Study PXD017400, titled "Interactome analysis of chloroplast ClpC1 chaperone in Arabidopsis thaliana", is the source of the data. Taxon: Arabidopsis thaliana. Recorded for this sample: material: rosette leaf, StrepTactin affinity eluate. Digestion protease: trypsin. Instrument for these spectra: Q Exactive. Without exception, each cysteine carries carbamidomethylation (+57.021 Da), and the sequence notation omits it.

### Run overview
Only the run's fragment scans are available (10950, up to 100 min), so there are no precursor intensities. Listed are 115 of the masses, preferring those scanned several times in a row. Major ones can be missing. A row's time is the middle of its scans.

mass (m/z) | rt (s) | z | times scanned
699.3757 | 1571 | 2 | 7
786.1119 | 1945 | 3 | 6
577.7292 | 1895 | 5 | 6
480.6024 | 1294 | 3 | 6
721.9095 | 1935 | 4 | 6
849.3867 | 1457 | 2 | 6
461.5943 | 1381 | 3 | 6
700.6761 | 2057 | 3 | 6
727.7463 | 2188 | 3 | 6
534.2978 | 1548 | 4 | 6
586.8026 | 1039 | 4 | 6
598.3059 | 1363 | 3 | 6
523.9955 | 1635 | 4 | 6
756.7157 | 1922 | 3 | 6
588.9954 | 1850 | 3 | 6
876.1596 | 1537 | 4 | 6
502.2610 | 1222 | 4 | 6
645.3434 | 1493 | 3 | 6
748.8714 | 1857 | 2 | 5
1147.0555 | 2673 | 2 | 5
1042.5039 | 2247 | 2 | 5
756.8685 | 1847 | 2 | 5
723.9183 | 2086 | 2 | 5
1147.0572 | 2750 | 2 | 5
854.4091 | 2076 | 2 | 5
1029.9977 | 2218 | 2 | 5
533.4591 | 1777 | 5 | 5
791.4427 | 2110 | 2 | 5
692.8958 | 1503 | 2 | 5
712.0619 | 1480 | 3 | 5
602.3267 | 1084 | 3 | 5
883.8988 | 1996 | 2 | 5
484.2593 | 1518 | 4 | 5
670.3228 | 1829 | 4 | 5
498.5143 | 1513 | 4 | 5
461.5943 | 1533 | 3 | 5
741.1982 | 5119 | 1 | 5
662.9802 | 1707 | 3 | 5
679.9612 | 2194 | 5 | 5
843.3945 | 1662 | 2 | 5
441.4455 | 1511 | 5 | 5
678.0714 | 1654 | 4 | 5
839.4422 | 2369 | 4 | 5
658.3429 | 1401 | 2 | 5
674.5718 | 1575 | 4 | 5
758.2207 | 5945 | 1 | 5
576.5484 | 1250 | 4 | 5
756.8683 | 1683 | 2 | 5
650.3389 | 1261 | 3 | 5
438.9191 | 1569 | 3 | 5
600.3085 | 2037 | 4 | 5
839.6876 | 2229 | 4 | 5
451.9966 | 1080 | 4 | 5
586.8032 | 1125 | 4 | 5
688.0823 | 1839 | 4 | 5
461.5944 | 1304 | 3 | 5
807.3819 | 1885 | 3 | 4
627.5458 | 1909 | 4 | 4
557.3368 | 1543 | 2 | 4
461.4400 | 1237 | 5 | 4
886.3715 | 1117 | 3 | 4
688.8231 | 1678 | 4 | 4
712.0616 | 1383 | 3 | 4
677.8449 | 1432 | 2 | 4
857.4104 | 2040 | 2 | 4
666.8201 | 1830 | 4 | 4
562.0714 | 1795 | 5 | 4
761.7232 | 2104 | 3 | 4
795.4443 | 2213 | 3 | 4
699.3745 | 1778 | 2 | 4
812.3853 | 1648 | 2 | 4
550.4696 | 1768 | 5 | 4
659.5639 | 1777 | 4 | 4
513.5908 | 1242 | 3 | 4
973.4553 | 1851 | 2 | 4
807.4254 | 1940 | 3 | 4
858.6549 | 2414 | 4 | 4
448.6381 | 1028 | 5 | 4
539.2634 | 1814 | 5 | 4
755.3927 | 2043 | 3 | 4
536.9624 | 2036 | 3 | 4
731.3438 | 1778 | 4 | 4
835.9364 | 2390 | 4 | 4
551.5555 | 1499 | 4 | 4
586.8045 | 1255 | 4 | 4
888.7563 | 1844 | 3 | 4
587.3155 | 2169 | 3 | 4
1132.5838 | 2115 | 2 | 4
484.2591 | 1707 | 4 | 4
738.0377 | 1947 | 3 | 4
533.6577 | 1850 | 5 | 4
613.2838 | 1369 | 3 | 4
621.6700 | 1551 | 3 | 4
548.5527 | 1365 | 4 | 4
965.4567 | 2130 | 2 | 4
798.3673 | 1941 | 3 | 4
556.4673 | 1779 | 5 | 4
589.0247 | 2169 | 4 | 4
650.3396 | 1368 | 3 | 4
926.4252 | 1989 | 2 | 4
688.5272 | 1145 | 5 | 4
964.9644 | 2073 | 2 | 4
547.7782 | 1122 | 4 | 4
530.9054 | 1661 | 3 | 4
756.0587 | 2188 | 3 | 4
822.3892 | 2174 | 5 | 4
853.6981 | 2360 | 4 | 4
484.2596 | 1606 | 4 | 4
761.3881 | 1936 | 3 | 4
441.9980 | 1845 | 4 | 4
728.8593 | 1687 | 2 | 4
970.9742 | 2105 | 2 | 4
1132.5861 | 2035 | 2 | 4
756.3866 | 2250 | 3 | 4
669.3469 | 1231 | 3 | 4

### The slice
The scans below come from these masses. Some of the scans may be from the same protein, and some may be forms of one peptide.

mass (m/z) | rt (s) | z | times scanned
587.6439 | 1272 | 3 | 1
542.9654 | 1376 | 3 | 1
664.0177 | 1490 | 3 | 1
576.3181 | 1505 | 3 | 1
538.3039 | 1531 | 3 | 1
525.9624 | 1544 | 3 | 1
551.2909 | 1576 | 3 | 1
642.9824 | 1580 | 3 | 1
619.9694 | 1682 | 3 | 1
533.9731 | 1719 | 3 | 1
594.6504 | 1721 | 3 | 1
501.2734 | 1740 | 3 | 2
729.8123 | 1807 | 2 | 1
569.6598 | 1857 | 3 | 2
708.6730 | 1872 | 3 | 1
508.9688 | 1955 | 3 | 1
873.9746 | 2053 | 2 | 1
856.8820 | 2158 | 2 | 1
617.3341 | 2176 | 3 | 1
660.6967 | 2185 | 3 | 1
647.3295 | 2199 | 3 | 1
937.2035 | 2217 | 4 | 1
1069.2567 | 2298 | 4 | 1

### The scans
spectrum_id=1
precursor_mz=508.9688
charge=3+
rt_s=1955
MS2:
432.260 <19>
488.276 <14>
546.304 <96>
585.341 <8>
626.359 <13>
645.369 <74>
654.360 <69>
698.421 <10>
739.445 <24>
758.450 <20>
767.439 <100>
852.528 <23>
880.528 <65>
Best match: TRPLGELLVNSLGR
Match probability: 0.90
Other contenders: none close
Fragment ions:
m/z 432.260: y4
m/z 546.304: y5
m/z 645.369: y6
m/z 654.360: b6
m/z 739.445: a7
m/z 758.450: y7
m/z 767.439: b7
m/z 852.528: a8
m/z 880.528: b8

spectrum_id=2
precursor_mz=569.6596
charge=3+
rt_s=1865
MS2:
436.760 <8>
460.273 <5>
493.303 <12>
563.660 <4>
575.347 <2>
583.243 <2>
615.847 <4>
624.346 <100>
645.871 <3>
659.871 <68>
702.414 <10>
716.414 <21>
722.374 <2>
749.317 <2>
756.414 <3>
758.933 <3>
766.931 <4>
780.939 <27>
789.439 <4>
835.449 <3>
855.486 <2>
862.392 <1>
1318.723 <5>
Best match: no peptide assigned

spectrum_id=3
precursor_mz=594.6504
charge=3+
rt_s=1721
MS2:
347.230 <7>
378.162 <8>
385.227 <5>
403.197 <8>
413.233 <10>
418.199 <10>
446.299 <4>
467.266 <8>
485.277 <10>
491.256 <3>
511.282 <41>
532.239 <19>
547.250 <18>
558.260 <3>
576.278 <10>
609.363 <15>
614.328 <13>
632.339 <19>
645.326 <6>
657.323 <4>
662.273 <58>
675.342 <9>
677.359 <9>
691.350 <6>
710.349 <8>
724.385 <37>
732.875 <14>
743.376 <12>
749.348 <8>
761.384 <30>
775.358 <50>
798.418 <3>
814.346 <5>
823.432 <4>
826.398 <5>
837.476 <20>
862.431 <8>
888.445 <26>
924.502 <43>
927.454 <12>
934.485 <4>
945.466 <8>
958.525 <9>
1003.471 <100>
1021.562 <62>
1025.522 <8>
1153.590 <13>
Best match: KTPASFEPSIDYVVTK
Match probability: 0.99
Other contenders: none close
Fragment ions:
m/z 347.230: y3
m/z 403.197: PASF internal
m/z 446.299: y4
m/z 467.266: b5-H2O
m/z 485.277: b5
m/z 511.282: y9^2
m/z 532.239: PASFE internal
m/z 609.363: y5
m/z 614.328: b6-H2O
m/z 632.339: b6
m/z 724.385: y6
m/z 743.376: b7-H2O
m/z 761.384: b7
m/z 837.476: y7
m/z 924.502: y8
m/z 927.454: b9-H2O
m/z 945.466: b9
m/z 1021.562: y9

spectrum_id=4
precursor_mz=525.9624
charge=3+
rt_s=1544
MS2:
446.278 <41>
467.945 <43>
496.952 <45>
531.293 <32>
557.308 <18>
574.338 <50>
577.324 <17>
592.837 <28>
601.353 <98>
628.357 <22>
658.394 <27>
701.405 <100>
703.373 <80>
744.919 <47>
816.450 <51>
Best match: SSSLKEKLEQTLGR
Match probability: 0.99
Other contenders: none close
Fragment ions:
m/z 446.278: y4
m/z 496.952: y13^3
m/z 557.308: y5-NH3
m/z 574.338: y5
m/z 592.837: y10-NH3^2
m/z 601.353: y10^2
m/z 701.405: y12^2
m/z 703.373: y6
m/z 744.919: y13^2
m/z 816.450: y7

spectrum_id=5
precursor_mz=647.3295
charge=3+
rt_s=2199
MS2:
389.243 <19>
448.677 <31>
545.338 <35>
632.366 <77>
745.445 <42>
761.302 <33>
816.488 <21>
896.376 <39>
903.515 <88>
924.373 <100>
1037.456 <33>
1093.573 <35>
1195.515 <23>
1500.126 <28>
Best match: AESRDDSYLSALSGVLEK
Match probability: 0.90
Other contenders: none close
Fragment ions:
m/z 389.243: y3
m/z 545.338: y5
m/z 632.366: y6
m/z 745.445: y7
m/z 761.302: b7
m/z 816.488: y8
m/z 896.376: a8
m/z 903.515: y9
m/z 924.373: b8
m/z 1037.456: b9
m/z 1195.515: b11

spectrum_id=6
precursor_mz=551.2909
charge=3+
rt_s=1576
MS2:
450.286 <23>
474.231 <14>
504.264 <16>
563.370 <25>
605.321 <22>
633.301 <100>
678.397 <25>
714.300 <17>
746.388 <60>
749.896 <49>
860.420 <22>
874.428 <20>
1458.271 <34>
Best match: ARFEELNNDLFRK
Match probability: 0.99
Other contenders: none close
Fragment ions:
m/z 450.286: y3
m/z 504.264: b4
m/z 563.370: y4
m/z 633.301: b5
m/z 678.397: y5
m/z 746.388: b6
m/z 860.420: b7

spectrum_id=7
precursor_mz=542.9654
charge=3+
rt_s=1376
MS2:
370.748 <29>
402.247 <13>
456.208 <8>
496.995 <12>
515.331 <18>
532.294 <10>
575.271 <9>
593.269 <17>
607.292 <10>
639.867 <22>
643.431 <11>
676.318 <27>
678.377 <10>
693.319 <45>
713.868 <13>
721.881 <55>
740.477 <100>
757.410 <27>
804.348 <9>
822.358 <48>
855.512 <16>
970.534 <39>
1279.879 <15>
Best match: IASGTNLDDPKLINR
Match probability: 0.99
Other contenders: none close
Fragment ions:
m/z 370.748: y6^2
m/z 402.247: y3
m/z 456.208: DDPK internal
m/z 515.331: y4
m/z 643.431: y5
m/z 678.377: y12^2
m/z 721.881: y13^2
m/z 740.477: y6
m/z 757.410: y14^2
m/z 855.512: y7
m/z 970.534: y8

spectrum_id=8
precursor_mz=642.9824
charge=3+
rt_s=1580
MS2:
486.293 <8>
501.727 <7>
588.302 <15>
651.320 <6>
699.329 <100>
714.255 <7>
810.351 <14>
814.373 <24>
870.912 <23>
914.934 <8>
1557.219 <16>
Best match: VSLTEPPEEEIDPCRR
Match probability: 0.90
Other contenders: none close
Fragment ions:
m/z 588.302: y4
m/z 699.329: y11^2
m/z 814.373: y13^2
m/z 870.912: y14^2

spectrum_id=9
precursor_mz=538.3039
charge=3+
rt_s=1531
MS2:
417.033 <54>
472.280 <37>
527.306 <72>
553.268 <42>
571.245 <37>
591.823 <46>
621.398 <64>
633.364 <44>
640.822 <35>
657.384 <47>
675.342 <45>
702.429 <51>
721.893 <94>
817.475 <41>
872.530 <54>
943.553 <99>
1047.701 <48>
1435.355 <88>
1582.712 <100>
Best match: AVELEQAGLEAVQKK
Match probability: 0.90
Other contenders: none close
Fragment ions:
m/z 472.280: y9^2
m/z 527.306: y10-H2O^2
m/z 591.823: y11-H2O^2
m/z 721.893: y13^2
m/z 943.553: y9

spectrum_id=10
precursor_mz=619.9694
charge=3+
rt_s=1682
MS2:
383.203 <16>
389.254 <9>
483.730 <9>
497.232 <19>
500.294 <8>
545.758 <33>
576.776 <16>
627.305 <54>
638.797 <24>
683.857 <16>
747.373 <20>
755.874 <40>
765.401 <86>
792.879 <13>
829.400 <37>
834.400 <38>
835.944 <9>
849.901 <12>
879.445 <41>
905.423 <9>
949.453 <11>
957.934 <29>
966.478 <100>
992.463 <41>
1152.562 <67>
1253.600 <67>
Best match: AEFGSITWSNPQHEVR
Match probability: 0.99
Other contenders: none close
Fragment ions:
m/z 383.203: y6^2
m/z 576.776: y9^2
m/z 627.305: y10^2
m/z 683.857: y11^2
m/z 755.874: y13^2
m/z 765.401: y6
m/z 829.400: y14^2
m/z 879.445: y7
m/z 949.453: y8-NH3
m/z 966.478: y8
m/z 1152.562: y9
m/z 1253.600: y10

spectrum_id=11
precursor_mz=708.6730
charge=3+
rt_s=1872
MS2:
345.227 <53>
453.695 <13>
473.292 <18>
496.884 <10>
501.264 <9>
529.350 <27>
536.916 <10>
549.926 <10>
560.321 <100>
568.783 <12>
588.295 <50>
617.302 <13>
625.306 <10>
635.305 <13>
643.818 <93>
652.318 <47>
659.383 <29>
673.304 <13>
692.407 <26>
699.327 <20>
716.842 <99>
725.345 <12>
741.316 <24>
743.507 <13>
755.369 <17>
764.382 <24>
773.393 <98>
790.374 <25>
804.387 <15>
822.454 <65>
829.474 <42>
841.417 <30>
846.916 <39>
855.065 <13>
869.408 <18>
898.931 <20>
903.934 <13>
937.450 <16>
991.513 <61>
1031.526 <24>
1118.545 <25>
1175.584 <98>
Best match: ESTNFLEQGSSDHYAIGLR
Match probability: 0.99
Other contenders: none close
Fragment ions:
m/z 345.227: y3
m/z 529.350: y5
m/z 588.295: y11^2
m/z 643.818: y12-NH3^2
m/z 652.318: y12^2
m/z 692.407: y6
m/z 716.842: y13^2
m/z 764.382: y14-H2O^2
m/z 773.393: y14^2
m/z 829.474: y7
m/z 846.916: y15^2
m/z 903.934: y16^2
m/z 1031.526: y9
m/z 1118.545: y10
m/z 1175.584: y11

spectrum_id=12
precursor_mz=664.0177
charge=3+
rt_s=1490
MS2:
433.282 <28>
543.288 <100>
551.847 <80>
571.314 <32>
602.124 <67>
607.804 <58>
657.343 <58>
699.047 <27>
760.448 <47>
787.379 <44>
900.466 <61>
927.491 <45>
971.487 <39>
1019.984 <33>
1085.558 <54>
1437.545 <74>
Best match: KAEELSELNESLVDKASK
Match probability: 0.90
Other contenders: none close
Fragment ions:
m/z 433.282: y4
m/z 571.314: b5
m/z 760.448: y7
m/z 787.379: b7
m/z 900.466: b8

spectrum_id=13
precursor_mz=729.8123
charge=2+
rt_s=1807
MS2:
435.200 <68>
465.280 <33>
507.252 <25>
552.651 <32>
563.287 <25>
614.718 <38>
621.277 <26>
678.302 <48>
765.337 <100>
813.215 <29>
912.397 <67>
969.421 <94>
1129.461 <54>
Best match: SLECGFSGWGCAK
Match probability: 0.99
Other contenders: none close
Fragment ions:
m/z 435.200: y4
m/z 621.277: y5
m/z 678.302: y6
m/z 765.337: y7
m/z 912.397: y8
m/z 969.421: y9
m/z 1129.461: y10

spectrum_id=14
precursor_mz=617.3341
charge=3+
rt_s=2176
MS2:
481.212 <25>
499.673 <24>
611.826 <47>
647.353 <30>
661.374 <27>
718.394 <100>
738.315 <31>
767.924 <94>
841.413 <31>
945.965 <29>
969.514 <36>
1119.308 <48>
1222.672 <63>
Best match: DSLVNVGPVKDFAYGLR
Match probability: 0.90
Other contenders: none close
Fragment ions:
m/z 611.826: y11^2
m/z 661.374: y12^2
m/z 718.394: y13^2
m/z 767.924: y14^2
m/z 841.413: y7
m/z 969.514: y8
m/z 1222.672: y11

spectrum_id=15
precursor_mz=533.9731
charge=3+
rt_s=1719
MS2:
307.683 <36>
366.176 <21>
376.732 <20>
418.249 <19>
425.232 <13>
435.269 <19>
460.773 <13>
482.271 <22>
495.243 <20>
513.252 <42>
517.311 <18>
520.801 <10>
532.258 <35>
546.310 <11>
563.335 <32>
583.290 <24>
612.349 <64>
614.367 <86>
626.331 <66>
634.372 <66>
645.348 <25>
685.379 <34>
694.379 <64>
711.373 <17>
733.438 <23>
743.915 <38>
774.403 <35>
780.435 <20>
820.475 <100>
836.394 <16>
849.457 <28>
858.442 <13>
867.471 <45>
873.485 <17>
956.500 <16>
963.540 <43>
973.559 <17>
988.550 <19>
Best match: LVERNPASVAQFLR
Match probability: 0.99
Other contenders: none close
Fragment ions:
m/z 418.249: y3-NH3
m/z 425.232: b8-H2O^2
m/z 435.269: y3
m/z 546.310: y4-NH3
m/z 563.335: y4
m/z 612.349: b5
m/z 634.372: y5
m/z 685.379: y12-H2O^2
m/z 694.379: y12^2
m/z 733.438: y6
m/z 743.915: y13^2
m/z 780.435: b7
m/z 820.475: y7
m/z 849.457: b8-H2O
m/z 867.471: b8
m/z 873.485: y8-H2O
m/z 988.550: y9

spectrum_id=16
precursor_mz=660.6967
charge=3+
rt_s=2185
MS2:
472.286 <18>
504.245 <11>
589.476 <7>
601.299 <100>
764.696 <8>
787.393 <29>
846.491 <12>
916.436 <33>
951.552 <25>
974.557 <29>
Best match: [-17.0265]-QKIELKDIIESVPEAER
Match probability: 0.90
Other contenders: none close
Fragment ions:
m/z 504.245: y4
m/z 601.299: y5
m/z 787.393: y7
m/z 916.436: y8
m/z 951.552: b8

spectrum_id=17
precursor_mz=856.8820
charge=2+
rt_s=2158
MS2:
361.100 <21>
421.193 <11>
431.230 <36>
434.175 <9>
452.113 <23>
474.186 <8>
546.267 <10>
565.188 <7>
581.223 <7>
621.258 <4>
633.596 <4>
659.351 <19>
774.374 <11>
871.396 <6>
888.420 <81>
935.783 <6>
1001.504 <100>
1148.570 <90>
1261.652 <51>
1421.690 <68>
Best match: MCCLFINDLDAGAGR
Match probability: 0.99
Other contenders: none close
Fragment ions:
m/z 421.193: CLF internal
m/z 431.230: y5
m/z 452.113: b3
m/z 546.267: y6
m/z 565.188: b4
m/z 581.223: CCLF internal
m/z 659.351: y7
m/z 774.374: y8
m/z 871.396: y9-NH3
m/z 888.420: y9
m/z 1001.504: y10
m/z 1148.570: y11
m/z 1261.652: y12
m/z 1421.690: y13

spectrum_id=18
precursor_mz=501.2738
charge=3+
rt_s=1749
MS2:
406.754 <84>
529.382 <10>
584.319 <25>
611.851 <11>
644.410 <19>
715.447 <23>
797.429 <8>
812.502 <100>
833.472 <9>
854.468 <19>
Best match: FDQEGLPADLIKR
Match probability: 0.90
Other contenders: none close
Fragment ions:
m/z 406.754: y7^2
m/z 529.382: y4
m/z 611.851: y11-NH3^2
m/z 644.410: y5
m/z 715.447: y6
m/z 812.502: y7

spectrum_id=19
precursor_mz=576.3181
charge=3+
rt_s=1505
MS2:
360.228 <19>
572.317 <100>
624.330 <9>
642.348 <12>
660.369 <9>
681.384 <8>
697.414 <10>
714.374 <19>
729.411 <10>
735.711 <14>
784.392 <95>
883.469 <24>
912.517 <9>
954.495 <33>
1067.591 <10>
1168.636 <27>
Best match: IASSTVTLAVPDPDGKR
Match probability: 0.90
Other contenders: none close
Fragment ions:
m/z 360.228: y3
m/z 572.317: y5
m/z 642.348: b7-H2O
m/z 660.369: b7
m/z 784.392: y7
m/z 883.469: y8
m/z 954.495: y9
m/z 1067.591: y10
m/z 1168.636: y11

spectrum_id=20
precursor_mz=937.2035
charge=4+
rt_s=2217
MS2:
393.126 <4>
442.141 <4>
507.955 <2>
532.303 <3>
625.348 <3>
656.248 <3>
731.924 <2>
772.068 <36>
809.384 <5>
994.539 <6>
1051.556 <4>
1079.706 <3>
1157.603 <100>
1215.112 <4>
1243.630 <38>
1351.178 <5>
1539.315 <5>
Best match: IYDYDVYNDVGDPDNDPELARPVIGGLTHPYPR
Match probability: 0.60
Other contenders: none close
Fragment ions:
m/z 731.924: y13^2
m/z 772.068: y21^3
m/z 994.539: y18^2
m/z 1051.556: y19^2
m/z 1157.603: y21^2
m/z 1215.112: y22^2
m/z 1243.630: y23^2

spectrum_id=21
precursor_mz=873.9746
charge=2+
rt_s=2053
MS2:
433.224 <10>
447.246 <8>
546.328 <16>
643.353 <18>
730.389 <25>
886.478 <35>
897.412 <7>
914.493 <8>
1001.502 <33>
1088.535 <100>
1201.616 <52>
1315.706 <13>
Best match: AVVYLISDGVSPSNIGR
Match probability: 0.90
Other contenders: none close
Fragment ions:
m/z 546.328: b5
m/z 643.353: y6
m/z 730.389: y7
m/z 886.478: y9
m/z 1001.502: y10
m/z 1088.535: y11
m/z 1201.616: y12

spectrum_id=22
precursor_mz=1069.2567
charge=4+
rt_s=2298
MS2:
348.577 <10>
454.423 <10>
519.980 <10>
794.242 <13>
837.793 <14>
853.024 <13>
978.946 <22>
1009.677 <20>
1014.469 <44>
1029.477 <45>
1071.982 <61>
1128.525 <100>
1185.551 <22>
Best match: LIPVLLENM[+15.9949]AYADDDESLLDAEEDESQPDRDQDLKPR
Match probability: 0.60
Other contenders: none close
Fragment ions:
m/z 978.946: y16^2
m/z 1014.469: y17^2
m/z 1071.982: y18^2
m/z 1128.525: y19^2

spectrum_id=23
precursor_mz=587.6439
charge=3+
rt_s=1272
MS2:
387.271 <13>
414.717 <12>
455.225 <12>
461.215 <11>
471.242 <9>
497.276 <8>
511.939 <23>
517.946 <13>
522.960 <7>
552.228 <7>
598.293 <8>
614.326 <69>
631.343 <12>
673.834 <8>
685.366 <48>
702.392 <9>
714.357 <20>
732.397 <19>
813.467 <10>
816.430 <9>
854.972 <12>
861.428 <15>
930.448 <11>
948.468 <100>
Best match: RISAADAKSETEDIVR
Match probability: 0.90
Other contenders: none close
Fragment ions:
m/z 387.271: y3
m/z 614.326: b6
m/z 631.343: y5
m/z 685.366: b7
m/z 732.397: y6
m/z 813.467: b8
m/z 861.428: y7
m/z 930.448: y8-H2O
m/z 948.468: y8

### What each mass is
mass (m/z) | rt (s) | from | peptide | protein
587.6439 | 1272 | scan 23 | RISAADAKSETEDIVR | BIG5
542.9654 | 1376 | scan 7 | IASGTNLDDPKLINR | ARM repeat superfamily protein (F4IVJ8)
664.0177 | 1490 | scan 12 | KAEELSELNESLVDKASK | At1g65010
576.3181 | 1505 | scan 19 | IASSTVTLAVPDPDGKR | FKGP
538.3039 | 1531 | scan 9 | AVELEQAGLEAVQKK | At1g65010
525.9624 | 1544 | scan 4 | SSSLKEKLEQTLGR | WIT1/2 N-terminal helical bundle domain-containing protein (A0A178VW20)
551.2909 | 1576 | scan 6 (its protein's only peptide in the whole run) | ARFEELNNDLFRK | BIP1 (or a close relative) (rests on one peptide)
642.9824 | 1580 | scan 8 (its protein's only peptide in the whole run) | VSLTEPPEEEIDPCRR | ISPG (rests on one peptide)
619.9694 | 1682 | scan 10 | AEFGSITWSNPQHEVR | SBT1.8
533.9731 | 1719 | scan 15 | LVERNPASVAQFLR | BIG5
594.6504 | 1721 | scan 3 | KTPASFEPSIDYVVTK | CARB
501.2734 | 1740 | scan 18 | FDQEGLPADLIKR | LOX2
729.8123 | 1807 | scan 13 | SLECGFSGWGCAK | CARB
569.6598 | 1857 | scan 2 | unknown | -
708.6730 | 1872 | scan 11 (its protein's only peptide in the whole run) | ESTNFLEQGSSDHYAIGLR | ARM repeat superfamily protein (F4K2C1) (rests on one peptide)
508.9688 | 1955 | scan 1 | TRPLGELLVNSLGR | FKGP
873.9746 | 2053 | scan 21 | AVVYLISDGVSPSNIGR | EMB86
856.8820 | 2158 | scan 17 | MCCLFINDLDAGAGR | RCA
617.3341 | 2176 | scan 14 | DSLVNVGPVKDFAYGLR | CPSF160
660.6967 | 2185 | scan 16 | [-17.0265]-QKIELKDIIESVPEAER | GLT1
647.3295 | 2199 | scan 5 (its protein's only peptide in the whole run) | AESRDDSYLSALSGVLEK | AKHSDH1 (rests on one peptide)
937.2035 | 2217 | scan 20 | IYDYDVYNDVGDPDNDPELARPVIGGLTHPYPR (uncertain) | LOX2, if the peptide is right
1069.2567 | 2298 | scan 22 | LIPVLLENM[+15.9949]AYADDDESLLDAEEDESQPDRDQDLKPR (uncertain) | TRN1, if the peptide is right

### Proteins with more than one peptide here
- Scans 1 and 19: 2 peptides of Bifunctional fucokinase/GDP-fucose pyrophosphorylase (FKGP, Q9LNJ9). These scans cover residues 63-79 and 327-340 of its 1055 residues.
- Scans 3 and 13: 2 peptides of Carbamoyl phosphate synthase arginine-specific large chain, chloroplastic (CARB, Q42601). These scans cover residues 434-449 and 492-504 of its 1187 residues.
- Scans 9 and 12: 2 peptides of Putative WEB family protein At1g65010, chloroplastic (At1g65010, F4I8B9). These scans cover residues 150-164 and 873-890 of its 1345 residues.
- Scans 15 and 23: 2 peptides of Brefeldin A-inhibited guanine nucleotide-exchange protein 5 (BIG5, F4IXW2). These scans cover residues 606-619 and 796-811 of its 1739 residues.